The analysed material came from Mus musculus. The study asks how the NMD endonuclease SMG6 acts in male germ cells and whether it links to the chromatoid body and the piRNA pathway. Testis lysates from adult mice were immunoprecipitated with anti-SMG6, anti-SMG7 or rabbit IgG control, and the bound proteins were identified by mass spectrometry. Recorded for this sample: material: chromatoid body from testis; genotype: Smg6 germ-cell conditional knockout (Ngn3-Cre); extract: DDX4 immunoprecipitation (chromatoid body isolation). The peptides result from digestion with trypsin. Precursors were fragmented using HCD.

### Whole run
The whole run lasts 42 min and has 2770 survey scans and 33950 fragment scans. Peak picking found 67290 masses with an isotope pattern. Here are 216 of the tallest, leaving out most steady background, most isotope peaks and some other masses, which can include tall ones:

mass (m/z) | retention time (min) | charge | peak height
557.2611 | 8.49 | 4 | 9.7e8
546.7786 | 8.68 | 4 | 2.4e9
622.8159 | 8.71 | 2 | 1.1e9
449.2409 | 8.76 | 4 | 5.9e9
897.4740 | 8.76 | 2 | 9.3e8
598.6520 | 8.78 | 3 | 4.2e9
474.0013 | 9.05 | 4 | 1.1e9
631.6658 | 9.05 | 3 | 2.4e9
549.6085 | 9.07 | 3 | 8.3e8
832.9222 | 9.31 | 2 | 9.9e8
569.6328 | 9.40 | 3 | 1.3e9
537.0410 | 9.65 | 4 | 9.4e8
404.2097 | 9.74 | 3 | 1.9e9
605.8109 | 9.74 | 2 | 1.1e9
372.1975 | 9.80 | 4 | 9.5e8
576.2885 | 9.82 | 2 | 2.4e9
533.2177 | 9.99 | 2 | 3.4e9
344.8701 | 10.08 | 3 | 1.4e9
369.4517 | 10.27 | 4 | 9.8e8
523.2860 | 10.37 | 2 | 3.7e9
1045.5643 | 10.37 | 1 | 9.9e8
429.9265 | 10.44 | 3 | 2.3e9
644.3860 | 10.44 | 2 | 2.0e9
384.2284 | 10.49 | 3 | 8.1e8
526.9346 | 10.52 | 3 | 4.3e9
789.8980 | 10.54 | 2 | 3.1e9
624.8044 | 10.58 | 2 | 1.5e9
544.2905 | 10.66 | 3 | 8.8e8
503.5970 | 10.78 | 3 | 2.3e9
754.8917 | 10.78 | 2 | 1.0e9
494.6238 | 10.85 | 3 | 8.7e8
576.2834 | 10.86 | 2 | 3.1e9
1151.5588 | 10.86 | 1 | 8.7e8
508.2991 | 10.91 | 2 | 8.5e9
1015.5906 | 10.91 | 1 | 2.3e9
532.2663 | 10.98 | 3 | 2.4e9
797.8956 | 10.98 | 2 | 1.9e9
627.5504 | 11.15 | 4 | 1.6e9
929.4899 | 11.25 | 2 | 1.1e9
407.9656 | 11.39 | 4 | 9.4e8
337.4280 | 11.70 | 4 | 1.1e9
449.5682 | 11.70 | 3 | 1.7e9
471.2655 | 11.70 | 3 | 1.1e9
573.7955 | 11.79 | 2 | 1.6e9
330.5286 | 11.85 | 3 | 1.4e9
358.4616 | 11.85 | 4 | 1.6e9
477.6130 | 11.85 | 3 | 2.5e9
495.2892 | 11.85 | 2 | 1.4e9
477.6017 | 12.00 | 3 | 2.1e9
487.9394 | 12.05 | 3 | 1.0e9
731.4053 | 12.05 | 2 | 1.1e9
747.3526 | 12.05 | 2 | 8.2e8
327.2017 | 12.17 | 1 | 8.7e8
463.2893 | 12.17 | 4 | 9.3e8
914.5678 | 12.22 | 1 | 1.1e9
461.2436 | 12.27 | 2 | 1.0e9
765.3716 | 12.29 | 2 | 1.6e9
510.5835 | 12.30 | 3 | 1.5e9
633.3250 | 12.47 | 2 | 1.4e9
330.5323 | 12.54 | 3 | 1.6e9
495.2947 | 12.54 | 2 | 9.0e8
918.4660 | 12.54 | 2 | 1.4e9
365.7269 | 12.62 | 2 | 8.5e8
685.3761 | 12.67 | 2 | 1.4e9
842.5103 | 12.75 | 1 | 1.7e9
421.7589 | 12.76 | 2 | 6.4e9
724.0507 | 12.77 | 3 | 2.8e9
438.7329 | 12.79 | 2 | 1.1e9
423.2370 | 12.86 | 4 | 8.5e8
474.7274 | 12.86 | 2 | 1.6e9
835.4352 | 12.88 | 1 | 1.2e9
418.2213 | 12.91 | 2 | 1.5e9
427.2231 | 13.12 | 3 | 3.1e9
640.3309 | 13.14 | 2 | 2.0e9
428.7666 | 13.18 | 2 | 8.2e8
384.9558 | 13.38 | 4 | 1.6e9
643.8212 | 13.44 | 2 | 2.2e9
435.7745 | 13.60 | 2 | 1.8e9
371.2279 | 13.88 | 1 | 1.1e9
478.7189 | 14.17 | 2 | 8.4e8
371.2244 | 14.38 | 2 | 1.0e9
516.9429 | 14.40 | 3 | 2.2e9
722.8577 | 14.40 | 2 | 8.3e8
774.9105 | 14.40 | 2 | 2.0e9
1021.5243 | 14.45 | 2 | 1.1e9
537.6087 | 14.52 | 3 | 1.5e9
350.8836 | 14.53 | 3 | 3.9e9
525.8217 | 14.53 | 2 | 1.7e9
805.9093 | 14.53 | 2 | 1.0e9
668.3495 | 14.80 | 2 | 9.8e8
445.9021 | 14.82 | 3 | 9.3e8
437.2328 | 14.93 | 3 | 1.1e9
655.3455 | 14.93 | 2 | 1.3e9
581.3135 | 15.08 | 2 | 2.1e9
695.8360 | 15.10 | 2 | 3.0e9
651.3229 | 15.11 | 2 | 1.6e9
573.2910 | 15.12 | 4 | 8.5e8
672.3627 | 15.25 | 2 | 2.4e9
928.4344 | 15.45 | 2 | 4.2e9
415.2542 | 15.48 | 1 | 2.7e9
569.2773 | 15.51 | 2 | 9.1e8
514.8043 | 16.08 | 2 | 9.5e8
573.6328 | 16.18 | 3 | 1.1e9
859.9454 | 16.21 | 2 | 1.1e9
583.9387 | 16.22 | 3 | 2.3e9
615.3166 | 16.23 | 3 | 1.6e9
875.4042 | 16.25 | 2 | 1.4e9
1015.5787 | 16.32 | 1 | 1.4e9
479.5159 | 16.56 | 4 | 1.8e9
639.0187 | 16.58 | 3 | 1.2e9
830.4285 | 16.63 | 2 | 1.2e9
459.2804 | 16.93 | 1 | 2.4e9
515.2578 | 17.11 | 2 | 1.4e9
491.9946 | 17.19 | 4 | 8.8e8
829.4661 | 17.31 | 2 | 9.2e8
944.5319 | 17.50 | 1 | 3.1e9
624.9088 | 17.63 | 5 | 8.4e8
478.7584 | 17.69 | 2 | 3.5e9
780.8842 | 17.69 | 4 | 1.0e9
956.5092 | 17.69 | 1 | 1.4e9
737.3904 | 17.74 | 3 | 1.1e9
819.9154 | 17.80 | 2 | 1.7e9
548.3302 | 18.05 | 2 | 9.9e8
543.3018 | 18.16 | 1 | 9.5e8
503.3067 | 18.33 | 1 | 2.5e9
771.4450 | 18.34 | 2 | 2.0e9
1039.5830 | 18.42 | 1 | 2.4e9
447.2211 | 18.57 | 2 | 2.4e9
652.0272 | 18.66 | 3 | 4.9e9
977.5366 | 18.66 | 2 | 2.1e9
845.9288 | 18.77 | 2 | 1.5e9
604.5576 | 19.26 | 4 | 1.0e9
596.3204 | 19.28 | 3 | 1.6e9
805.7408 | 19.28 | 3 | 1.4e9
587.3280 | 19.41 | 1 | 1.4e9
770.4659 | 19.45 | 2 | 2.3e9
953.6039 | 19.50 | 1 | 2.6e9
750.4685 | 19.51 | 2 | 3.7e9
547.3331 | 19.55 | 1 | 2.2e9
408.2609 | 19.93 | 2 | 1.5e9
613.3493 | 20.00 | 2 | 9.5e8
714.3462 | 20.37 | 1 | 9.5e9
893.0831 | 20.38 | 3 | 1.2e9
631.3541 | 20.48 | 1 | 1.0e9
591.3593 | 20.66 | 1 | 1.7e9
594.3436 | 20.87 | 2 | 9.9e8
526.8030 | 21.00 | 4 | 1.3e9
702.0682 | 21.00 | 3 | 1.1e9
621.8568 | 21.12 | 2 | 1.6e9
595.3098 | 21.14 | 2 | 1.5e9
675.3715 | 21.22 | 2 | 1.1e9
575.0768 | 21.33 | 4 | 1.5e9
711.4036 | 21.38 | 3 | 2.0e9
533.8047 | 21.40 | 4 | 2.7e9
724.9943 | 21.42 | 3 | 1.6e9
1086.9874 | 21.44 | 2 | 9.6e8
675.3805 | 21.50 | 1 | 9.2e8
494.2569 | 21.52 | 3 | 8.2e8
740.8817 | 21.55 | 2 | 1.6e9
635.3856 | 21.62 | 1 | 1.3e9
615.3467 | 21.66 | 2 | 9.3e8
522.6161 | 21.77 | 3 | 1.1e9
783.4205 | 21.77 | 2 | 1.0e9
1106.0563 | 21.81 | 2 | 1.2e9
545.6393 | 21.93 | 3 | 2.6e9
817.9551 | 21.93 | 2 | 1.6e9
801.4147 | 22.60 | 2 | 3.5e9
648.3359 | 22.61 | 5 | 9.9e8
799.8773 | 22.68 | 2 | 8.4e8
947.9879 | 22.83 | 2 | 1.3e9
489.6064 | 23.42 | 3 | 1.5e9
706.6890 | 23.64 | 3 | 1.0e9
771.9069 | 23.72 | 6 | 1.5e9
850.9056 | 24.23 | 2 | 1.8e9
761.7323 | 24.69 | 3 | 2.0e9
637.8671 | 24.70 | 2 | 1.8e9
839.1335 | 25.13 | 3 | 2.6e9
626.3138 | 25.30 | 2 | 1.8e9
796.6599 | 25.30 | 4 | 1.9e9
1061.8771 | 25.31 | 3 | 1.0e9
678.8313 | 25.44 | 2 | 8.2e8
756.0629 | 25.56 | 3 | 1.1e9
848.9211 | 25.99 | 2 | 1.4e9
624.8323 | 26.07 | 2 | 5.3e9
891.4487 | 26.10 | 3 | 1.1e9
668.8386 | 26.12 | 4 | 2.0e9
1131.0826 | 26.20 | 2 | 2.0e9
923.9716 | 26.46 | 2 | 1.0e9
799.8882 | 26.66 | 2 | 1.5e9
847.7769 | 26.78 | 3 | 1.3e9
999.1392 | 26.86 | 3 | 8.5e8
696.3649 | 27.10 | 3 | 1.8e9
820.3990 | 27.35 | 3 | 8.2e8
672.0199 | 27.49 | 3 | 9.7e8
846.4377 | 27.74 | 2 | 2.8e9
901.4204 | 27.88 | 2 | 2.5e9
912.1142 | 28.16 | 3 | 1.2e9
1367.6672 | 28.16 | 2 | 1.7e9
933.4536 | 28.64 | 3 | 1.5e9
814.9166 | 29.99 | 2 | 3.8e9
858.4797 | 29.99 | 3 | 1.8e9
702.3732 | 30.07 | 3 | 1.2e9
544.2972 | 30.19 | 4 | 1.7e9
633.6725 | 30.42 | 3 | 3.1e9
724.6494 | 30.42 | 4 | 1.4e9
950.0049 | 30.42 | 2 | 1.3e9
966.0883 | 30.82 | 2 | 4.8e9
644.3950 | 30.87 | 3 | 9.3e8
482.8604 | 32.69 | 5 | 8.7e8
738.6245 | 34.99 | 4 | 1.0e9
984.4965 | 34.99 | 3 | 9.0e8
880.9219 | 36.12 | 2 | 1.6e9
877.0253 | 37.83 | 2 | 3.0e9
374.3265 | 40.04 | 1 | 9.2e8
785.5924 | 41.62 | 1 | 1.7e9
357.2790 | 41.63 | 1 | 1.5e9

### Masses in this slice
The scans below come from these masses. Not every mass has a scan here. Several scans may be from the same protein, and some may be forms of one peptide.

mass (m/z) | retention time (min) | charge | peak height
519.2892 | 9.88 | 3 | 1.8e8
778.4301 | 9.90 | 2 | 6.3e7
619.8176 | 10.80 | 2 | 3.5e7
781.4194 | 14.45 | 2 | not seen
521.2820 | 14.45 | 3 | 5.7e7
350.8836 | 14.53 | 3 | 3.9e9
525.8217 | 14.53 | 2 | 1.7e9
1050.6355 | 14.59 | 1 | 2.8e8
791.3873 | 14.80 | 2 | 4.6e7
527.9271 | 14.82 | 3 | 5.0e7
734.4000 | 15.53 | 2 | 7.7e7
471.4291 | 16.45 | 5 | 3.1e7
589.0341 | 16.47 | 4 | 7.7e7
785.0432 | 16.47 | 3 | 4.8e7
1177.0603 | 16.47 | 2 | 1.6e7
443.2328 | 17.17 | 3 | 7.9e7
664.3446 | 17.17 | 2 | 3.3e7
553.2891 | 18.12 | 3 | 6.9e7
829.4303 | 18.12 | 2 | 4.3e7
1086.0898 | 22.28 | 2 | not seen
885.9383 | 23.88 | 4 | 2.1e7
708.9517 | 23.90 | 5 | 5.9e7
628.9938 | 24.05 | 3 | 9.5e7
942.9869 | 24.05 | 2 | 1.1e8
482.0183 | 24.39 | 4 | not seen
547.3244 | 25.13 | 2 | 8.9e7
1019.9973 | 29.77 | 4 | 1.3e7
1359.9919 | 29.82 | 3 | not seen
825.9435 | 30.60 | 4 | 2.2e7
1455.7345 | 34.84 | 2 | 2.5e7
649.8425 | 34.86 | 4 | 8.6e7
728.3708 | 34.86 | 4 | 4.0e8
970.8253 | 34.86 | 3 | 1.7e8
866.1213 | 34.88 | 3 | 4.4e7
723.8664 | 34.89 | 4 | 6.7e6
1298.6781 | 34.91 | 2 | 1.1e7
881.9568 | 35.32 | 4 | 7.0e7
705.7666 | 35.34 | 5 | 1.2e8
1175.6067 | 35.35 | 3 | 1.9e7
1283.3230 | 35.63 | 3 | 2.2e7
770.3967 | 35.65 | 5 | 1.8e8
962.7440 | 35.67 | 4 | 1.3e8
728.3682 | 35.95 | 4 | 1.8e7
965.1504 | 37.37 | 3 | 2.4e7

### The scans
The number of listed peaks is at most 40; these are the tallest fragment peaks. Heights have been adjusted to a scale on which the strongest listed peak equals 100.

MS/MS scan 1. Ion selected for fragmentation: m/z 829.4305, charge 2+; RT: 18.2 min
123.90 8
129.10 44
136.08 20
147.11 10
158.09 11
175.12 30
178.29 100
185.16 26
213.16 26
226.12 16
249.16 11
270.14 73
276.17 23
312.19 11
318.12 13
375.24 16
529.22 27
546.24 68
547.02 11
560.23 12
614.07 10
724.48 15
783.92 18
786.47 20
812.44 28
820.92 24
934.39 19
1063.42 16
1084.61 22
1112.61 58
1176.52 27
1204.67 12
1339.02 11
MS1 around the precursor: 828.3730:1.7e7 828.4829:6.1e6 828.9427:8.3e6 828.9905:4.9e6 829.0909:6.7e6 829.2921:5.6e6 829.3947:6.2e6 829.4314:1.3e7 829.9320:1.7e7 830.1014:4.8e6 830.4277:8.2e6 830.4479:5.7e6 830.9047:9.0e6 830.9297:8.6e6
Possible sequences: {"IVLRLEC(cam)VEPNC(cam)R": "99%"}
Assignments:
y4	546.24
b9	1112.61
y1	175.12
y4-NH3	529.22
y9	1176.52
a2	185.16
b2	213.16
p-NH3²⁺	820.92
a9	1084.61
y7	934.39
y8	1063.42
b6	724.48
y2-NH3	318.12
y1-NH3	158.09

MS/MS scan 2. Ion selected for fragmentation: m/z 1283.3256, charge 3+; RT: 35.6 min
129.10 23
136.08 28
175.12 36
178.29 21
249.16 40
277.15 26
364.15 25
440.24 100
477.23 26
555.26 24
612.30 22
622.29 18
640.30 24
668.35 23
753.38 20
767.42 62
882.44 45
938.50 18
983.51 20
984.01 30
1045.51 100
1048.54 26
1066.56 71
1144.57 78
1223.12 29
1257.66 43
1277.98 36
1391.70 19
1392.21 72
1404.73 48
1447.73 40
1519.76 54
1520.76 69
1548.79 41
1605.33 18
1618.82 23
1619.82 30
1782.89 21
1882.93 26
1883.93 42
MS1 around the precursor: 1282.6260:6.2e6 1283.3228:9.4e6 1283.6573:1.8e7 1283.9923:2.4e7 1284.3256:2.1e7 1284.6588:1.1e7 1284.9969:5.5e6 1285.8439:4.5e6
Possible sequences: {"LYSEFLGKQPWFAGNKVTYVDFLVYDVLDQHR": "99%"}
Assignments:
y3	440.24
y8	1045.51
y9	1144.57
b9	1066.56
y12+i	1520.76
y6	767.42
y12	1519.76
y11	1404.73
y7	882.44
y10	1257.66
y15+i	1883.93
a2	249.16
y1	175.12
y13+i	1619.82
b17²⁺+i	984.01
imm Y	136.08
y15	1882.93
internal SEFL	477.23
b2	277.15
b9-H2O	1048.54
internal SEF	364.15
b5	640.30
y4	555.26
y13	1618.82
y5	668.35
a5	612.30
b17²⁺	983.51
b6	753.38
y23²⁺	1391.70
b5-H2O	622.29
b8	938.50

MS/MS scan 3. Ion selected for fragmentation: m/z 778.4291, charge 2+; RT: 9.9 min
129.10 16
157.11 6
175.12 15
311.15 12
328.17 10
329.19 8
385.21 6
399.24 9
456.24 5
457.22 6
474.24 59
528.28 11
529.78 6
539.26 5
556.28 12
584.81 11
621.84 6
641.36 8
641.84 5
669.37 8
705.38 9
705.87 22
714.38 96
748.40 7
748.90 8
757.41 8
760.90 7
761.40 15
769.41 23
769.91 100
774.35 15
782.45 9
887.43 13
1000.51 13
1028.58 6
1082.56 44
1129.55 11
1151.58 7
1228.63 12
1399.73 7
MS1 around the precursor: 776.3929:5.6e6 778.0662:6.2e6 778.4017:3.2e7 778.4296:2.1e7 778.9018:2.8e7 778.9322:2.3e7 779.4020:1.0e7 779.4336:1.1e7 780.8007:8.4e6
Possible sequences: {"RLEELRNQELQK": "99%"}
Assignments:
p-NH3²⁺	769.91
p-H2O²⁺	769.41
y1-H2O	129.10
b9²⁺	584.81
b4	528.28
b11²⁺	705.38
b3	399.24
b5	641.36
y11	1399.73
b9-NH3	1151.58
y8	1028.58
Probably mixed in: NGRVEIIANDQGNR (2+), giving y1 175.12, b3 328.17, y4 474.24, b5 556.28, b6 669.37, y7 774.35, b7 782.45, y8 887.43, y9 1000.51, b10 1082.56, y10 1129.55, y11 1228.63

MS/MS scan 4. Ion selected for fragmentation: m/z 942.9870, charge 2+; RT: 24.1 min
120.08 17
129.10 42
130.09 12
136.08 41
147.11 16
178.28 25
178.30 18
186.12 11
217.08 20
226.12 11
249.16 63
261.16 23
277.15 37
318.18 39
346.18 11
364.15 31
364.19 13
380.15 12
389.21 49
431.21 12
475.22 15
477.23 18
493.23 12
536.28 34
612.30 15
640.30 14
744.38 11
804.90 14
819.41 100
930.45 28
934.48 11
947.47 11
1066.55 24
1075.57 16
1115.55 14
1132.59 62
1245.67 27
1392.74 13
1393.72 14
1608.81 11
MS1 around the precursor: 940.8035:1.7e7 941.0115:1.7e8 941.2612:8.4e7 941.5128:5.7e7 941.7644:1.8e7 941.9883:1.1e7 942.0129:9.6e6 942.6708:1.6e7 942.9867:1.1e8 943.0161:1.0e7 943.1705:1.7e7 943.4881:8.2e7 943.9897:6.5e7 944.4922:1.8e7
Against scan 2, the neutral mass is about 1963.00 Da lighter. Recurring here: that scan's b2, b5 and b9.
Possible sequences: {"LYSEFLGKQPWFAGNK": "99%"}
Assignments:
y7	819.41
a2	249.16
y10	1132.59
y4	389.21
y1-H2O	129.10
imm Y	136.08
y3	318.18
b2	277.15
y5	536.28
internal SEF	364.15
y8-NH3	930.45
y11	1245.67
b9	1066.55
y2	261.16
internal SE	217.08
internal SEFL	477.23
imm F	120.08
y1	147.11
y9	1075.57
a5	612.30
b4-H2O	475.22
y14²⁺	804.90
b5	640.30
y10-NH3	1115.55
b3	364.19
y12	1392.74
b4	493.23
y1-NH3	130.09
internal YSE	380.15
internal PWF	431.21
y8	947.47
b3-H2O	346.18
y14	1608.81
internal GK	186.12
internal QP	226.12
p-NH3²⁺	934.48

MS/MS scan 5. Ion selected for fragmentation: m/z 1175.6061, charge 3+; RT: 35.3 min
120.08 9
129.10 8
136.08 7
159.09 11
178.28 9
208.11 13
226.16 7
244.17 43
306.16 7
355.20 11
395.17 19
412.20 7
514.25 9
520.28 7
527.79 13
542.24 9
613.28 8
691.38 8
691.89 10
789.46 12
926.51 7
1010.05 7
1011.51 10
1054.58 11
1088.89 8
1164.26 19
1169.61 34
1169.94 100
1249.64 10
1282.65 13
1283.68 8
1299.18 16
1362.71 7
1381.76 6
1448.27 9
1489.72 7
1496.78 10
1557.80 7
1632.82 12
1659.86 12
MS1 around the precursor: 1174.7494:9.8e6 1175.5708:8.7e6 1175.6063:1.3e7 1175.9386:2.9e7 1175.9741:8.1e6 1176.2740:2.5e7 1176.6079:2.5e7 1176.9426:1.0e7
Possible sequences: {"QPWFAGNKVTYVDFLVYDVLDQHRIFEPK": "90%"}
Assignments:
p-NH3³⁺	1169.94
y2	244.17
y9	1169.61
b3-NH3	395.17
y8²⁺	527.79
b2-H2O	208.11
b27-NH3²⁺	1632.82
y13	1659.86
y6	789.46
y8	1054.58
imm W	159.09
y3-H2O	355.20
y11²⁺+i	691.89
b9-NH3	1011.51
y12	1496.78
b4-NH3	542.24
imm F	120.08
y24²⁺	1448.27
y1-H2O	129.10
b5-NH3	613.28
y11²⁺	691.38
b13-NH3	1489.72
y2-H2O	226.16
b3	412.20
imm Y	136.08
y4	520.28
y16²⁺	1010.05
y22²⁺	1362.71
y11	1381.76

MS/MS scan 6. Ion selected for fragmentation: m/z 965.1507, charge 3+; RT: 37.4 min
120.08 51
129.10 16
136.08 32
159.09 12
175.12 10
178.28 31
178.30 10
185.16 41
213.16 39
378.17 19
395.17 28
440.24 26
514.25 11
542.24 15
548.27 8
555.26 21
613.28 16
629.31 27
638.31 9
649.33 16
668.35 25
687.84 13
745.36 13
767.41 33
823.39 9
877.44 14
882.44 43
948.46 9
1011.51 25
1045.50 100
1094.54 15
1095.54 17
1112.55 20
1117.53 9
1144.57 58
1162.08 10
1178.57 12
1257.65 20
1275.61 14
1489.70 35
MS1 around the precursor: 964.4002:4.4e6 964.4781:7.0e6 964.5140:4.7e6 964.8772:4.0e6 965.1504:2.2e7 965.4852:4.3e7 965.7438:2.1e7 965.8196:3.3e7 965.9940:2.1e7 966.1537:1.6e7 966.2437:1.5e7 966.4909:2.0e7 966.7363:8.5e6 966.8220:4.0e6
Against scan 2, this peptide measures about 954.52 Da lighter. Recurring here: that scan's y3, y4, y5, y6, y7, y8, y9 and y10.
Possible sequences: {"(pyro)-QPWFAGNKVTYVDFLVYDVLDQHR": "99%"}
Assignments:
y8	1045.50
y9	1144.57
imm F	120.08
y7	882.44
internal LV-CO	185.16
internal LV	213.16
b13	1489.70
y6	767.41
imm Y	136.08
b3	395.17
b11-H2O²⁺	629.31
y3	440.24
b9	1011.51
y5	668.35
y4	555.26
b10	1112.55
y10	1257.65
internal YVD	378.17
b10-H2O+i	1095.54
b5	613.28
b4	542.24
b10-H2O	1094.54
b11	1275.61
b13²⁺	745.36
b12²⁺	687.84
imm W	159.09
y8-H2O²⁺	514.25
y1	175.12
b11²⁺	638.31
b10-NH3²⁺	548.27

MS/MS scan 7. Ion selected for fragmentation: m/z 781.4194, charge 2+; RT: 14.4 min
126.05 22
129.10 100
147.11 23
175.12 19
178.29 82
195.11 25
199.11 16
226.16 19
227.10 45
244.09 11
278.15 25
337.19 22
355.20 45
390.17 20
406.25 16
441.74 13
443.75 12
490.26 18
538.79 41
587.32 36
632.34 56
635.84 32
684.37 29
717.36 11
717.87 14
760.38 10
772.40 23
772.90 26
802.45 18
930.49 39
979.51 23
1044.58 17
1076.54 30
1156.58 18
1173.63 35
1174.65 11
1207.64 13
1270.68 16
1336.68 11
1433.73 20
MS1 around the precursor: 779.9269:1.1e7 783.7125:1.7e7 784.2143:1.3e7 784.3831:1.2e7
Possible sequences: {"KPEYLEGLPEKMK": "99%"}
Assignments:
y1-H2O	129.10
y5	632.34
b3	355.20
b8	930.49
p-NH3²⁺	772.90
y2	278.15
y1	147.11
p-H2O²⁺	772.40
b3-H2O	337.19
y12	1433.73
internal PEY	390.17
b2	226.16
b10	1156.58
y7	802.45
y9	1044.58
y3	406.25
y12²⁺+i	717.87
y10	1207.64
y11	1336.68
y12²⁺	717.36
b6	760.38

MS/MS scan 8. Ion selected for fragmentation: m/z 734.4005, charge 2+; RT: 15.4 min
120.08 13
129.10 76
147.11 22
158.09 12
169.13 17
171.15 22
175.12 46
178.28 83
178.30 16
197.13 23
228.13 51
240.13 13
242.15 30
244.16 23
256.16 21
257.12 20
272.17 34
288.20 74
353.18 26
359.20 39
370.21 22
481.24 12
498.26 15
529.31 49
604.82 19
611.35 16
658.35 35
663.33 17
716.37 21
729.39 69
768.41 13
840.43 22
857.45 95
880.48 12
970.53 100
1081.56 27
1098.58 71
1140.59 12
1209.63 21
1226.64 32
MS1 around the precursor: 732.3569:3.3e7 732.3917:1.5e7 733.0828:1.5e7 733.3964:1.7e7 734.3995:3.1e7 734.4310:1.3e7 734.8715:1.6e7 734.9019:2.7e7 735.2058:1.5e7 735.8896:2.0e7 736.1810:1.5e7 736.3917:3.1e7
Possible sequences: {"AAVQQLQAEGLSPR": "99%"}
Assignments:
y9	970.53
y8	857.45
y10	1098.58
y7	729.39
internal VQ	228.13
y5	529.31
y1	175.12
y3	359.20
y6	658.35
y2	272.17
y11	1226.64
b3	242.15
y10-NH3	1081.56
b4-NH3	353.18
b4	370.21
y11-NH3	1209.63
internal QQ	257.12
y11-H2O²⁺	604.82
b6	611.35
b5	498.26
b5-NH3	481.24
y1-NH3	158.09

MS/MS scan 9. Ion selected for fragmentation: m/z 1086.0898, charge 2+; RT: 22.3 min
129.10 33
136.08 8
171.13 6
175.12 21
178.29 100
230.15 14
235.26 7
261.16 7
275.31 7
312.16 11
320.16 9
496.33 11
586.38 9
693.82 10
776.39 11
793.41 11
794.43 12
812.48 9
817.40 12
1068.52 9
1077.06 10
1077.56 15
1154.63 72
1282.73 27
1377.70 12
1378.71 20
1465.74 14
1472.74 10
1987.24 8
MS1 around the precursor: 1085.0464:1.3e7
Possible sequences: {"YGVVLDEIKPSSAPELQAVR": "90%"}
Assignments:
y11	1154.63
y12	1282.73
y1	175.12
p-NH3²⁺	1077.56
b15²⁺	793.41
b7	776.39
y5	586.38
y7	812.48
b3	320.16
imm Y	136.08

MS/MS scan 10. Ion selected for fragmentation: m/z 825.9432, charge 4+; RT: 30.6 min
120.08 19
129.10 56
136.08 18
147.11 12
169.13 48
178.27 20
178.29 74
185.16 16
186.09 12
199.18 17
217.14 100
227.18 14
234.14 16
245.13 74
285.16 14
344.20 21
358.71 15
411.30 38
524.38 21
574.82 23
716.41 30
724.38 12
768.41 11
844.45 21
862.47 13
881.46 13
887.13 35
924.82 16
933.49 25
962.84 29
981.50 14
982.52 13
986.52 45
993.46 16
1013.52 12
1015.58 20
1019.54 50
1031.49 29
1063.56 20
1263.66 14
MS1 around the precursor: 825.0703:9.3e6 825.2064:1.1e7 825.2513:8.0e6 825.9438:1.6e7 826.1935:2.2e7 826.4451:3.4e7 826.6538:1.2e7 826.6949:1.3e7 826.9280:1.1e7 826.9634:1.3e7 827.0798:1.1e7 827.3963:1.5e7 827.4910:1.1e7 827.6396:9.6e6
Possible sequences: {"IMVANIEEVLQRGEALSALDSKANNLSSLSK": "90%"}
Assignments:
a2	217.14
b2	245.13
y1-H2O	129.10
b19²⁺	1019.54
y28³⁺	986.52
y25³⁺	887.13
y27³⁺	962.84
y9	933.49
y11²⁺	574.82
b3	344.20
y8-H2O	844.45
y2	234.14
y26³⁺	924.82
y12	1263.66
internal VAN	285.16
b9-H2O	981.50
y8	862.47
y1	147.11
internal AN	186.09
y14²⁺	724.38

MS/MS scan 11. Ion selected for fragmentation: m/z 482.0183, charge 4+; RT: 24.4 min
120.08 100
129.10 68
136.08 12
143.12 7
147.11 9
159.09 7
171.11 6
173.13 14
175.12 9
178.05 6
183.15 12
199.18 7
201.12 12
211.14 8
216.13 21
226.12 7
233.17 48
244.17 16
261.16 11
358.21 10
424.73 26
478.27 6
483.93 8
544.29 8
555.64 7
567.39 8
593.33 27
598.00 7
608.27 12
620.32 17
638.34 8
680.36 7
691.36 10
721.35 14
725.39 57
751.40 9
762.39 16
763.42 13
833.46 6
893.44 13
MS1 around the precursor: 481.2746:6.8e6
Possible sequences: {"FLSKPIFAKMAFWNPK": "99%"}
Assignments:
imm F	120.08
y1-H2O	129.10
y12²⁺	725.39
a2	233.17
y15³⁺	593.33
internal SK	216.13
y10²⁺	620.32
y2	244.17
y6	762.39
internal LS-CO	173.13
y7	893.44
internal PI-CO	183.15
internal LS	201.12
b2	261.16
y5	691.36
y3	358.21
y1	147.11
y12³⁺	483.93
y4	544.29
internal PI	211.14
imm W	159.09
y14³⁺	555.64

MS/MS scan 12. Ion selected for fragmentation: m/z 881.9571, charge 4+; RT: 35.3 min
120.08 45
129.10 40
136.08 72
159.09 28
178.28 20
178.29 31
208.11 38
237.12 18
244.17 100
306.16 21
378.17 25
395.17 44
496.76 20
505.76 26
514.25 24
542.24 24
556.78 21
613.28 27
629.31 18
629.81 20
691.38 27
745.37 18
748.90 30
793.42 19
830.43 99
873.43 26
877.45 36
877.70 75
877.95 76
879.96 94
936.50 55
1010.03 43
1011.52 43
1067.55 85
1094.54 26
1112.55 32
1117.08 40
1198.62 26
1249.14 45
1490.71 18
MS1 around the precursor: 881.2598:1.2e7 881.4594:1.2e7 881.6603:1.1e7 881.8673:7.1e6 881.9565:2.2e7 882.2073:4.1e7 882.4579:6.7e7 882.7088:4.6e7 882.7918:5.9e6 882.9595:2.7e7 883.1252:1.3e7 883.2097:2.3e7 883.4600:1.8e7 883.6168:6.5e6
Same neutral mass as scan 5, at another charge and at about the same time. Shared peaks include scan 5's y2, y11²⁺ and y16²⁺.
Possible sequences: {"QPWFAGNKVTYVDFLVYDVLDQHRIFEPK": "90%"}
Assignments:
y2	244.17
y13²⁺	830.43
y14²⁺	879.96
y17²⁺	1067.55
p-NH3⁴⁺+i	877.95
p-NH3⁴⁺	877.70
imm Y	136.08
y15²⁺	936.50
y20²⁺	1249.14
imm F	120.08
b3-NH3	395.17
y16²⁺	1010.03
y18²⁺	1117.08
y1-H2O	129.10
b2-H2O	208.11
p-H2O⁴⁺	877.45
b10-NH3	1112.55
y12²⁺	748.90
imm W	159.09
b5-NH3	613.28
y11²⁺	691.38
b9-H2O²⁺	505.76
b27³⁺	1094.54
y19²⁺	1198.62
internal YVD	378.17
b4-NH3	542.24
b10-NH3²⁺	556.78

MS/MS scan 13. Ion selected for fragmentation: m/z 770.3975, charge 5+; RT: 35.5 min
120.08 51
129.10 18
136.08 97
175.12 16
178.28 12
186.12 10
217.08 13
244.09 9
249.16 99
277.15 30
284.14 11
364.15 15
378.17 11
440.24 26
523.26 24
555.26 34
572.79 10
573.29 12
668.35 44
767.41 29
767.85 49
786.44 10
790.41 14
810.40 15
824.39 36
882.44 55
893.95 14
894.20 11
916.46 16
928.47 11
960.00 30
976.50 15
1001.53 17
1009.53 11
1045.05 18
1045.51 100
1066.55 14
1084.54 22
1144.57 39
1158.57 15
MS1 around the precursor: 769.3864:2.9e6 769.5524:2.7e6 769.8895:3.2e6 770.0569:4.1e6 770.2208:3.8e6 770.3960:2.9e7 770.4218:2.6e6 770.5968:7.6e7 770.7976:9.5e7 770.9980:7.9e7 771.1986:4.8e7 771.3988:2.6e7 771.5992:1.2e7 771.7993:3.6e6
The same neutral mass as scan 2, at another charge and at about the same time. The peaks in common include scan 2's y1, y3, y4, y5, y6, y7, y8 and y9.
Possible sequences: {"LYSEFLGKQPWFAGNKVTYVDFLVYDVLDQHR": "90%"}
Assignments:
y8	1045.51
a2	249.16
imm Y	136.08
y7	882.44
imm F	120.08
y5	668.35
y9	1144.57
y4	555.26
b2	277.15
y6	767.41
y3	440.24
y8²⁺	523.26
y1	175.12
internal SEF	364.15
b7	810.40
b9	1066.55
internal SE	217.08
y9²⁺+i	573.29
internal YVD	378.17
internal PW	284.14
y9²⁺	572.79
internal GK	186.12
internal DQ	244.09

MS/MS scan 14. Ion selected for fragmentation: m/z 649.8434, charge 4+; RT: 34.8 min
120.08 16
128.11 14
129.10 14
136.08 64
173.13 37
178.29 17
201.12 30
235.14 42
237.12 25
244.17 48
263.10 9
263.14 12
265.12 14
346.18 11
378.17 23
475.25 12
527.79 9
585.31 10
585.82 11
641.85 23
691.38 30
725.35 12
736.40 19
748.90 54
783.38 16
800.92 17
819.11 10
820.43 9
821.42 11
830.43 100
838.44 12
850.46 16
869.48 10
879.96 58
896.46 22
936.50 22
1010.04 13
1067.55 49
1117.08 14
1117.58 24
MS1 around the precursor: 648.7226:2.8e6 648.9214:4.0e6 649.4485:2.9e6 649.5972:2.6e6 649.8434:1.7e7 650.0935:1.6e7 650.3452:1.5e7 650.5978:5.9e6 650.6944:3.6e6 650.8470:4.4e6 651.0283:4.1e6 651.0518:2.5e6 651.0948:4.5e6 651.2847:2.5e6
Relative to scan 5, the neutral mass is about 928.45 Da lighter. Shared peaks include scan 5's y2, y8²⁺, y11²⁺ and y16²⁺.
Possible sequences: {"VTYVDFLVYDVLDQHRIFEPK": "99%"}
Assignments:
y13²⁺	830.43
imm Y	136.08
y14²⁺	879.96
y12²⁺	748.90
y17²⁺	1067.55
y2	244.17
internal YV-CO	235.14
a2	173.13
y11²⁺	691.38
b2	201.12
internal TY-CO	237.12
y18²⁺+i	1117.58
y10²⁺	641.85
internal YVD	378.17
y15²⁺	936.50
imm F	120.08
y18²⁺	1117.08
internal TY	265.12
y1-H2O	129.10
y16²⁺	1010.04
b7	838.44
internal VDFL	475.25
b6	725.35
internal YV	263.14
b3-H2O	346.18
y13-H2O²⁺	821.42
y9²⁺	585.31
b7-H2O	820.43
internal DF	263.10
y8²⁺	527.79

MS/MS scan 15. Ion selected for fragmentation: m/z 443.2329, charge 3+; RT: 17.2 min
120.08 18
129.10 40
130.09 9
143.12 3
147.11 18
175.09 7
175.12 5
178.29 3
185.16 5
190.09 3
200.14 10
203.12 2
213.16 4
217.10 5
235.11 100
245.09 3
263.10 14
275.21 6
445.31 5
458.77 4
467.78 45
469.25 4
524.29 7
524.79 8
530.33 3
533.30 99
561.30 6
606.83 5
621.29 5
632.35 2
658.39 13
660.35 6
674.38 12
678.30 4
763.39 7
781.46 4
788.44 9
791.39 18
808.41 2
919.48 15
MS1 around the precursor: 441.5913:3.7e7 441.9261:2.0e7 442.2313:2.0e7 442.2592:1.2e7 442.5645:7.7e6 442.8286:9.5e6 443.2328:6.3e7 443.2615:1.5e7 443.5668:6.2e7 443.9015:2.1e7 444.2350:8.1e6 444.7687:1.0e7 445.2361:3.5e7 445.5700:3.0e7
Possible sequences: {"DFMGRFEGLKK": "99%"}
Assignments:
a2	235.11
y9²⁺	533.30
y8²⁺	467.78
y1-H2O	129.10
imm F	120.08
y1	147.11
b2	263.10
y1-NH3	130.09
y9-H2O²⁺+i	524.79
y9-H2O²⁺	524.29
y2	275.21
y10²⁺	606.83
y4	445.31
y8-H2O²⁺	458.77
b2-H2O	245.09

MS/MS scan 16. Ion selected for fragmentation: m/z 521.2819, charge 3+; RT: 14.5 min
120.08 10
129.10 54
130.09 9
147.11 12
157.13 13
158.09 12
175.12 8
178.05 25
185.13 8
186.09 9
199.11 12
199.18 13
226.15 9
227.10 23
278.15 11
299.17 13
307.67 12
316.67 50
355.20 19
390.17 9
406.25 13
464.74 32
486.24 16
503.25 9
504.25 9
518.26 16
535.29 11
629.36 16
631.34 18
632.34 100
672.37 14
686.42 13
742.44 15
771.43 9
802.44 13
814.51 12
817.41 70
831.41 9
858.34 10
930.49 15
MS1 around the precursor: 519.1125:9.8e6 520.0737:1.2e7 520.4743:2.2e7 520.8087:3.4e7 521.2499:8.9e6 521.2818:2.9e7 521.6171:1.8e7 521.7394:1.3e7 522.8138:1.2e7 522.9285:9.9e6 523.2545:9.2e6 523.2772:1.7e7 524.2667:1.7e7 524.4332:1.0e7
The same neutral mass as scan 7, at another charge and at about the same time. The peaks in common include that scan's b2, b3, b8, y1, y2, y3, y5 and y7.
Possible sequences: {"KPEYLEGLPEKMK": "99%"}
Assignments:
y5	632.34
b7	817.41
y1-H2O	129.10
y5²⁺	316.67
internal PE	227.10
b3	355.20
b5	631.34
internal PEKM	486.24
b4	518.26
b8	930.49
y3	406.25
y7	802.44
y1	147.11
internal PE-CO	199.11
y4	535.29
y2	278.15
internal PEY	390.17
y1-NH3	130.09
b2	226.15

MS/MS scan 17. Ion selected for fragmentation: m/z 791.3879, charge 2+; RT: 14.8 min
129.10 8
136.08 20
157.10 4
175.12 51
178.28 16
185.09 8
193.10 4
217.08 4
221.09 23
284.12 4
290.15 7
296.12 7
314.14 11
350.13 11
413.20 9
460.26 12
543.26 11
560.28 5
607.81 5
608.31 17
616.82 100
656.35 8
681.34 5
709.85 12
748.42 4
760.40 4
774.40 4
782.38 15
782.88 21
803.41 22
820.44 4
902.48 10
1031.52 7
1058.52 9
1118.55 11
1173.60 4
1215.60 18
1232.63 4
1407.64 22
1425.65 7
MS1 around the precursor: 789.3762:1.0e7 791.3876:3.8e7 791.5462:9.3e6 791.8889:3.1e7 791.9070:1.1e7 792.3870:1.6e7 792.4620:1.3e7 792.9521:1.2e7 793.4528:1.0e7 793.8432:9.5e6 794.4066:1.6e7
Possible sequences: {"YGEPSEVFINRDR": "99%"}
Assignments:
y10²⁺	616.82
y1	175.12
b2	221.09
y6-NH3	803.41
b12	1407.64
p-NH3²⁺	782.88
imm Y	136.08
y10-NH3	1215.60
y10-NH3²⁺	608.31
p-H2O²⁺	782.38
y7²⁺	460.26
y12²⁺	709.85
b3	350.13
internal EPS	314.14
y9-NH3	1118.55
y4-NH3	543.26
y7-NH3	902.48
internal PSEV	413.20
y5-NH3	656.35
internal PS	185.09
y8-NH3	1031.52
internal EPS-H2O	296.12
y2	290.15
y10-H2O²⁺	607.81
y11²⁺	681.34
y6	820.44
y10	1232.63
a2	193.10
internal GEP	284.12
internal PS-CO	157.10
internal SE	217.08

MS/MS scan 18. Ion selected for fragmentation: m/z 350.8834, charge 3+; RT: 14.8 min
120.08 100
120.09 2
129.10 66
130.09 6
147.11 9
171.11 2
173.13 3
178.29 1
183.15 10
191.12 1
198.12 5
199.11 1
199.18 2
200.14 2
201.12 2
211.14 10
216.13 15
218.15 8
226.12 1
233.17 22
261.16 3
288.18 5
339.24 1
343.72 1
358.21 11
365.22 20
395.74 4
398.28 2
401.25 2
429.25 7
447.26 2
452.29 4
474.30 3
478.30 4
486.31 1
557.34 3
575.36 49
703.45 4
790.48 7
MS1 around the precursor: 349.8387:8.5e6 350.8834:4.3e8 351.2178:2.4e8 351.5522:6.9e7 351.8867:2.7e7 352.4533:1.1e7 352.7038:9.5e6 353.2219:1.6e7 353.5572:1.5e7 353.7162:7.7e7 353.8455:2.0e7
Compared with scan 11, the neutral mass is about 874.42 Da lighter. Recurring here: that scan's b2 and y1. Shifted by that mass, divided by the ion's charge: that scan's y12²⁺ to 288.18 (y5²⁺ here).
Possible sequences: {"FLSKPIFAK": "99%"}
Assignments:
imm F	120.08
y1-H2O	129.10
y5	575.36
a2	233.17
y3	365.22
internal SK	216.13
internal PIF	358.21
internal PI-CO	183.15
internal PI	211.14
y1	147.11
y2	218.15
y7	790.48
internal PIFA	429.25
y1-NH3	130.09
y5²⁺	288.18
internal SK-H2O	198.12
y7²⁺	395.74
y6	703.45
y4	478.30
y8²⁺	452.29
b2	261.16
y2-NH3	201.12
y2-H2O	200.14
b6²⁺	343.72
internal KPIF	486.31
internal KPI	339.24

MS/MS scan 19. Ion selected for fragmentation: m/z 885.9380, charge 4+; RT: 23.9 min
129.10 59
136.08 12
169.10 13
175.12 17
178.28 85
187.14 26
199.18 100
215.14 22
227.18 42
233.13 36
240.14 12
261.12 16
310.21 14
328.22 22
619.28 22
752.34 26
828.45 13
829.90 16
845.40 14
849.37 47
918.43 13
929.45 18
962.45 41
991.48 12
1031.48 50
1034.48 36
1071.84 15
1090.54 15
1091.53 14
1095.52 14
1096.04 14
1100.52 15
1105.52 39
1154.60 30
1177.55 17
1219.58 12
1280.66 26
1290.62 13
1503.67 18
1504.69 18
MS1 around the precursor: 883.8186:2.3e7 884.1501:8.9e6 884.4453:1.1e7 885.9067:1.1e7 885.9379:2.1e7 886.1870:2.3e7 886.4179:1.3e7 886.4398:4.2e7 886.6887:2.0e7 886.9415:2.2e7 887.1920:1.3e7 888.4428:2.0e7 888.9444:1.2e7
Possible sequences: {"LITLEEEMTKYKPESDELTAEKITEFC(cam)HR": "90%"}
Assignments:
a2	199.18
y17²⁺	1031.48
y6	849.37
b2	227.18
y7	962.45
y27³⁺	1105.52
internal IT-CO	187.14
internal IT	215.14
y4	619.28
b3	328.22
y1	175.12
y8	1090.54
y26³⁺	1071.84
y18²⁺	1095.52
b3-H2O	310.21
y10	1290.62
y15²⁺	918.43
y9	1219.58
imm Y	136.08

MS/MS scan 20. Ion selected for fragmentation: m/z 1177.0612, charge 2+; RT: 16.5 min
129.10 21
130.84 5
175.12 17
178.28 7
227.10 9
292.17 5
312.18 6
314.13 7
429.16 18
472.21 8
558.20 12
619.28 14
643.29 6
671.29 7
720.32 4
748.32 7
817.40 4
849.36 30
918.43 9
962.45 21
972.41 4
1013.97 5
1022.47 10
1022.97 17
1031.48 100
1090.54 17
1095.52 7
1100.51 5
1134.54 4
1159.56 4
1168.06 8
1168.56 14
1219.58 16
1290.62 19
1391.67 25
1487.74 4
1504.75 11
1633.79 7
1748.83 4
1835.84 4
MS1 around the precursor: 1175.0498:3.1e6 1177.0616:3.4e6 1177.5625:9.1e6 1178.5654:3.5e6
Compared with scan 19, the neutral mass is about 1187.62 Da lighter. Recurring here: that scan's y1, y4, y8, y9, y10, y15²⁺, y17²⁺ and y18²⁺.
Possible sequences: {"YKPESDELTAEKITEFC(cam)HR": "99%"}
Assignments:
y17²⁺	1031.48
b7	849.36
b12	1391.67
b8	962.45
y10	1290.62
internal PESD	429.16
y17-NH3²⁺	1022.97
y8	1090.54
y1	175.12
y9	1219.58
y4	619.28
p-NH3²⁺	1168.56
internal PESDE	558.20
b13	1504.75
y17-H2O²⁺	1022.47
y15²⁺	918.43
internal PE	227.10
p-H2O²⁺	1168.06
y3	472.21
internal PESDEL	671.29
y18²⁺	1095.52
y5	748.32
internal PES	314.13
y13	1633.79
y2	312.18
b2	292.17
b6	720.32
b13-NH3	1487.74
b10	1134.54
y13²⁺	817.40
y14	1748.83
y15	1835.84

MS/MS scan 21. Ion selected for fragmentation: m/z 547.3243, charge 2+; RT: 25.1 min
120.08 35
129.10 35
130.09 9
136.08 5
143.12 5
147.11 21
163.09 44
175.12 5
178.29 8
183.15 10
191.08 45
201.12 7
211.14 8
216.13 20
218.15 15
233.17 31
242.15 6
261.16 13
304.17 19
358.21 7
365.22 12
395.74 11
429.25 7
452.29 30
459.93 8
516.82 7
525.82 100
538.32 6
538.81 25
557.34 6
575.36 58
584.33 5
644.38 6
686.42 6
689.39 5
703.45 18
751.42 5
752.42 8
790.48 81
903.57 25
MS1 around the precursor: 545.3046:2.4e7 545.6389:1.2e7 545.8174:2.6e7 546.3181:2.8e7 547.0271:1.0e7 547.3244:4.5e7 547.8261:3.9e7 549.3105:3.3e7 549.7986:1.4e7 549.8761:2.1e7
Relative to scan 18, the neutral mass is about 43.01 Da heavier. Shared peaks include scan 18's y1, y2, y3, y5, y6, y7, y7²⁺ and y8²⁺. Moved by the same mass: scan 18's b2 to 304.17.
Possible sequences: {"(carb)-FLSKPIFAK": "90%"}
Assignments:
y7	790.48
y5	575.36
b1	191.08
a1	163.09
y1-H2O	129.10
imm F	120.08
internal IF-CO	233.17
y8²⁺	452.29
p-NH3²⁺	538.81
y8	903.57
y1	147.11
internal SK	216.13
b2	304.17
y6	703.45
y2	218.15
internal IF	261.16
y3	365.22
y7²⁺	395.74
internal PI-CO	183.15
y1-NH3	130.09
internal PI	211.14
y2-NH3	201.12
internal PIFA	429.25
internal PIF	358.21
p-H2O²⁺	538.32
y6-NH3	686.42

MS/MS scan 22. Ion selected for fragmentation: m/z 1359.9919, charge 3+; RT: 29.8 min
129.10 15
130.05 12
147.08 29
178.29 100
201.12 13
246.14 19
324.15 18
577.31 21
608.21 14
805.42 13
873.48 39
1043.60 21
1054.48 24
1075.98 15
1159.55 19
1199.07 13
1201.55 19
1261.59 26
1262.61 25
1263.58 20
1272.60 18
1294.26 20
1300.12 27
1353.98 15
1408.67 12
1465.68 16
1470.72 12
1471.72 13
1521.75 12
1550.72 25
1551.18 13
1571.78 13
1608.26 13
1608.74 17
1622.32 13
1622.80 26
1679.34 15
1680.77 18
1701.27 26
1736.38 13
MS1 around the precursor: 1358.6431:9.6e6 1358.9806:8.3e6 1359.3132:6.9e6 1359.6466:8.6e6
Possible sequences: {"C(cam)GDGAFLLTTTPRPVIVEPMEQ(deam)FDDEDGLPEKLMQK": "50%"}
Assignments:
y7	873.48
y28²⁺	1622.80
y9	1043.60
y18²⁺	1075.98
y29²⁺	1679.34
y1-H2O	129.10
p-H2O³⁺	1353.98
b6	608.21
b14-NH3+i	1471.72
b22-NH3²⁺	1199.07
b14-NH3	1470.72
y26²⁺	1521.75

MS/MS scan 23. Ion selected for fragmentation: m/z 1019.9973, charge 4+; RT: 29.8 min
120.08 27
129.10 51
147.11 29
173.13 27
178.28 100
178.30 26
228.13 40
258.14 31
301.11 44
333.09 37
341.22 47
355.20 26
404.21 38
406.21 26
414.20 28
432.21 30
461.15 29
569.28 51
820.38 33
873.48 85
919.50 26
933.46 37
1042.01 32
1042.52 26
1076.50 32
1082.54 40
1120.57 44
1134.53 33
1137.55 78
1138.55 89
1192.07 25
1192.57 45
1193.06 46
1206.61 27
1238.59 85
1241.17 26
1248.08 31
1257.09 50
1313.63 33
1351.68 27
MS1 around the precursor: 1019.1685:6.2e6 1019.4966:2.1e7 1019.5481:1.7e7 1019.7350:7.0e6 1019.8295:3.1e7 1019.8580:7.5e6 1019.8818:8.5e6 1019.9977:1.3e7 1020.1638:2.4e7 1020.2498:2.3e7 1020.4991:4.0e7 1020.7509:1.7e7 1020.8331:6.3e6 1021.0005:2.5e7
Possible sequences: {"C(cam)GDGAFLLTTTPRPVIVEPMEQFDDEDGLPEKLMQK": "60%"}
Assignments:
y7	873.48
y1-H2O	129.10
b3	333.09
b21-NH3²⁺	1134.53
y2-NH3	258.14
b5	461.15
y1	147.11
imm F	120.08
y3	406.21
Probably mixed in: SSSGLLEWDSKSDALETLGFLNHYQMK (3+), giving b5 432.21, y4 569.28, y6 820.38, y7 933.46, y9 1137.55, y11 1351.68

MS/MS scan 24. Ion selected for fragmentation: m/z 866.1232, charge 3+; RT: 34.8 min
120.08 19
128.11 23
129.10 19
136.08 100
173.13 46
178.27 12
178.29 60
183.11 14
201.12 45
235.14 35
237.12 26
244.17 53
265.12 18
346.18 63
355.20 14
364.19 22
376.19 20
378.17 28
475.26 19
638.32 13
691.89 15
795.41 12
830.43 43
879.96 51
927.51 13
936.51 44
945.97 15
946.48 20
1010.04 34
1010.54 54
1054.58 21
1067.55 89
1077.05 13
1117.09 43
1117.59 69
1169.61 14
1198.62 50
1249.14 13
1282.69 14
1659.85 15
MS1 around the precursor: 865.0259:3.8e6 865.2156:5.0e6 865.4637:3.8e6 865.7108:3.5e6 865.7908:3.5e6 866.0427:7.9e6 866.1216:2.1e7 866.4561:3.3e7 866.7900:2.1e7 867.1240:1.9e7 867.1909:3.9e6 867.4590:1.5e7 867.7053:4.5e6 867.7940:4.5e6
The same neutral mass as scan 14, in a different charge state and at about the same time. The peaks in common include that scan's b2, y2, y13²⁺, y14²⁺, y15²⁺, y16²⁺, y17²⁺ and y18²⁺.
Possible sequences: {"VTYVDFLVYDVLDQHRIFEPK": "99%"}
Assignments:
imm Y	136.08
y17²⁺	1067.55
y18²⁺+i	1117.59
b3-H2O	346.18
y16²⁺+i	1010.54
y2	244.17
y14²⁺	879.96
y19²⁺	1198.62
a2	173.13
b2	201.12
y15²⁺	936.51
y13²⁺	830.43
y18²⁺	1117.09
y16²⁺	1010.04
internal YVD	378.17
internal TY-CO	237.12
b3	364.19
y8	1054.58
internal DFL	376.19
imm F	120.08
y1-H2O	129.10
internal VDFL	475.26
internal TY	265.12
y13	1659.85
y10	1282.69
y9	1169.61
y3-H2O	355.20
b2-H2O	183.11
y20²⁺	1249.14

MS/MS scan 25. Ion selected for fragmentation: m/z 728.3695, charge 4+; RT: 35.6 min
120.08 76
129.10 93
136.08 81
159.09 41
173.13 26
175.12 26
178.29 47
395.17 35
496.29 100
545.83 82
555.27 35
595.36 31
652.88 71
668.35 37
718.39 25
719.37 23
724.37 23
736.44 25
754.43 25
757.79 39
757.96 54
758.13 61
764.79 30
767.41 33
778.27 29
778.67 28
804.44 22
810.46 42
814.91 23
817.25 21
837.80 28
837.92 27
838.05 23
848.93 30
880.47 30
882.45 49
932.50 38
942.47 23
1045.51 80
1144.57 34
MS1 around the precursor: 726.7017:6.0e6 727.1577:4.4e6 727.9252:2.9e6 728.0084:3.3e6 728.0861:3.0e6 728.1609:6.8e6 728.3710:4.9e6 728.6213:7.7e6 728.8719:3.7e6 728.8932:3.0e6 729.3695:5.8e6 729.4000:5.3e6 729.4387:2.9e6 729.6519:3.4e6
Compared with scan 6, this peptide measures about 17.02 Da heavier. Recurring here: that scan's y1, y4, y5, y6, y7, y8 and y9.
Possible sequences: {"QPWFAGNKVTYVDFLVYDVLDQHR": "90%"}
Assignments:
imm Y	136.08
y8	1045.51
imm F	120.08
y7	882.45
imm W	159.09
y5	668.35
b3-NH3	395.17
y4	555.27
y9	1144.57
y6	767.41
y1	175.12

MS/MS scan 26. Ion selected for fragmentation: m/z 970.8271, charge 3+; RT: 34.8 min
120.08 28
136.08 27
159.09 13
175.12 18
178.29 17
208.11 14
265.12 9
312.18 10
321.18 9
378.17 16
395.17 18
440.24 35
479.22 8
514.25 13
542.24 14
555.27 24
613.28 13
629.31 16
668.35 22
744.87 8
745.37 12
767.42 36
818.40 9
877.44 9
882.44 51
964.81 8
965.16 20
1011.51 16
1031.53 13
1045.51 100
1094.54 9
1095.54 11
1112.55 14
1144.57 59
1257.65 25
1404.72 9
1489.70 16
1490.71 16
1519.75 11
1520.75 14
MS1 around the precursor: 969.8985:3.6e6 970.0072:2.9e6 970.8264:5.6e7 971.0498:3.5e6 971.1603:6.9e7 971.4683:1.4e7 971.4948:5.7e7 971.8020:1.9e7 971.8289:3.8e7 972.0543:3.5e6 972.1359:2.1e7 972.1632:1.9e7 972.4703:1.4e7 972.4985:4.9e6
Same neutral mass as scan 25, at another charge. Recurring here: that scan's y1, y4, y5, y6, y7, y8 and y9.
Possible sequences: {"QPWFAGNKVTYVDFLVYDVLDQHR": "99%"}
Assignments:
y8	1045.51
y9	1144.57
y7	882.44
y6	767.42
y3	440.24
imm F	120.08
imm Y	136.08
y10	1257.65
y4	555.27
y5	668.35
p-NH3³⁺	965.16
y1	175.12
b3-NH3	395.17
b13-NH3+i	1490.71
b13-NH3	1489.70
b9-NH3	1011.51
internal YVD	378.17
y12+i	1520.75
b2-H2O	208.11
b4-NH3	542.24
y18²⁺	1112.55
b5-NH3	613.28
y8-H2O²⁺	514.25
imm W	159.09
b13-NH3²⁺	745.37
y12	1519.75
y2	312.18
y11	1404.72
internal TY	265.12
b14-H2O²⁺	818.40
b13-H2O²⁺	744.87
p-H2O³⁺	964.81
internal TYVD	479.22

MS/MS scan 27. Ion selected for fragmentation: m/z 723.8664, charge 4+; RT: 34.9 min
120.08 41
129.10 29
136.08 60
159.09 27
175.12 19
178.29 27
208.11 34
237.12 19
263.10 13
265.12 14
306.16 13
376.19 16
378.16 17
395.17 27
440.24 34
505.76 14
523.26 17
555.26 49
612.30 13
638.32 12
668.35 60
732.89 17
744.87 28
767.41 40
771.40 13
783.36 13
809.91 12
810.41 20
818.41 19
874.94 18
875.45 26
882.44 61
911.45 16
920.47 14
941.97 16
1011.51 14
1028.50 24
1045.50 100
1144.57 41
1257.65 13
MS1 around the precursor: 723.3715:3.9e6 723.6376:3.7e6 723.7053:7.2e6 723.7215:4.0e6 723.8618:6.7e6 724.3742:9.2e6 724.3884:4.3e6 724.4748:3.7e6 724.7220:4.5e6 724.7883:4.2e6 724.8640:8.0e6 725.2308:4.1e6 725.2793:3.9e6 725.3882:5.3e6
Possible sequences: unknown

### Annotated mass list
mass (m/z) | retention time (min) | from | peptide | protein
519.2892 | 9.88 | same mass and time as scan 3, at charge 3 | RLEELRNQELQK | Pspc1
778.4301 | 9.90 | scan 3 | RLEELRNQELQK | Pspc1
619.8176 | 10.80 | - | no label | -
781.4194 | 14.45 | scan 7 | KPEYLEGLPEKMK | Gstm2
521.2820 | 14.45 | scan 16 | KPEYLEGLPEKMK | Gstm2
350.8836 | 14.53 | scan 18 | FLSKPIFAK | Gstm2
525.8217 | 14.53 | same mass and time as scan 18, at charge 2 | FLSKPIFAK | Gstm2
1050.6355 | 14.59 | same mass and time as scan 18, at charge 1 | FLSKPIFAK | Gstm2
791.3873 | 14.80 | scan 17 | YGEPSEVFINRDR | Pspc1
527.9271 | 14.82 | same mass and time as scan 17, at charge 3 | YGEPSEVFINRDR | Pspc1
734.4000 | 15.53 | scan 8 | AAVQQLQAEGLSPR | Cbr3
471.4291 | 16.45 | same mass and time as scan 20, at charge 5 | YKPESDELTAEKITEFC(cam)HR | P4hb
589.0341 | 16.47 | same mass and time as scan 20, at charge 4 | YKPESDELTAEKITEFC(cam)HR | P4hb
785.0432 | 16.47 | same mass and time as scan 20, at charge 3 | YKPESDELTAEKITEFC(cam)HR | P4hb
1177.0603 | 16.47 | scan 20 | YKPESDELTAEKITEFC(cam)HR | P4hb
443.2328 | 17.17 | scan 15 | DFMGRFEGLKK | Gstm2
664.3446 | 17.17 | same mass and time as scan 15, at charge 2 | DFMGRFEGLKK | Gstm2
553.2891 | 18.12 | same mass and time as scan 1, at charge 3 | IVLRLEC(cam)VEPNC(cam)R | Rpl36a
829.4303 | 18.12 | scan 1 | IVLRLEC(cam)VEPNC(cam)R | Rpl36a
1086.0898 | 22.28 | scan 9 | YGVVLDEIKPSSAPELQAVR | Cope
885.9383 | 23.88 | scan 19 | LITLEEEMTKYKPESDELTAEKITEFC(cam)HR | P4hb
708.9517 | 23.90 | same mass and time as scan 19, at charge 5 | LITLEEEMTKYKPESDELTAEKITEFC(cam)HR | P4hb
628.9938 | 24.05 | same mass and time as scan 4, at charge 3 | LYSEFLGKQPWFAGNK | Gstm2
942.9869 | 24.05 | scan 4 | LYSEFLGKQPWFAGNK | Gstm2
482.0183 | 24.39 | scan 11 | FLSKPIFAKMAFWNPK | Gstm2
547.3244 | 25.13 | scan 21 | (carb)-FLSKPIFAK | Gstm2
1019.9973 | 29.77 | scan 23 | C(cam)GDGAFLLTTTPRPVIVEPMEQFDDEDGLPEKLMQK (uncertain) | Pspc1, if the peptide is right
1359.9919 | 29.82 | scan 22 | C(cam)GDGAFLLTTTPRPVIVEPMEQ(deam)FDDEDGLPEKLMQK (only a guess) | Pspc1, if the peptide is right
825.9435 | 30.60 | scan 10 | IMVANIEEVLQRGEALSALDSKANNLSSLSK | Sec22b
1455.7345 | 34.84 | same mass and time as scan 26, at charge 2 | QPWFAGNKVTYVDFLVYDVLDQHR | Gstm2
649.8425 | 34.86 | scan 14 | VTYVDFLVYDVLDQHRIFEPK | Gstm2
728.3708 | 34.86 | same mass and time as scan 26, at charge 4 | QPWFAGNKVTYVDFLVYDVLDQHR | Gstm2
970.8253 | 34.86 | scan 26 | QPWFAGNKVTYVDFLVYDVLDQHR | Gstm2
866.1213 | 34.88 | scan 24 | VTYVDFLVYDVLDQHRIFEPK | Gstm2
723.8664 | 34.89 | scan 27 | no label | -
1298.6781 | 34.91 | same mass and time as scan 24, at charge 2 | VTYVDFLVYDVLDQHRIFEPK | Gstm2
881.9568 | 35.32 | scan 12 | QPWFAGNKVTYVDFLVYDVLDQHRIFEPK | Gstm2
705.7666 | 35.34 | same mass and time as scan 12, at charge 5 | QPWFAGNKVTYVDFLVYDVLDQHRIFEPK | Gstm2
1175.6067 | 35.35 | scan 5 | QPWFAGNKVTYVDFLVYDVLDQHRIFEPK | Gstm2
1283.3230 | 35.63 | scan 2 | LYSEFLGKQPWFAGNKVTYVDFLVYDVLDQHR | Gstm2
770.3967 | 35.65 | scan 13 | LYSEFLGKQPWFAGNKVTYVDFLVYDVLDQHR | Gstm2
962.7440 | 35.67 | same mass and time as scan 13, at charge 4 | LYSEFLGKQPWFAGNKVTYVDFLVYDVLDQHR | Gstm2
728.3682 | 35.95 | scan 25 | QPWFAGNKVTYVDFLVYDVLDQHR | Gstm2
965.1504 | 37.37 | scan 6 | (pyro)-QPWFAGNKVTYVDFLVYDVLDQHR | Gstm2

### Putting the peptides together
- Scans 2, 4, 5, 6, 7, 11, 12, 13, 14, 15, 16, 18, 21, 24, 25 and 26: 9 peptides of Glutathione S-transferase Mu 2 (Gstm2, P15626). These scans cover residues 124-173, 183-193 and 203-218 of its 218 residues.
- Scans 3 and 17: 2 peptides of Paraspeckle component 1 (Pspc1, Q8R326). These scans cover residues 104-116 and 332-343 of its 523 residues. Scans 22 and 23 may belong here too.
- Scans 19 and 20: 2 peptides of Protein disulfide-isomerase (P4hb, P09103). These scans cover residues 319-347 of its 509 residues.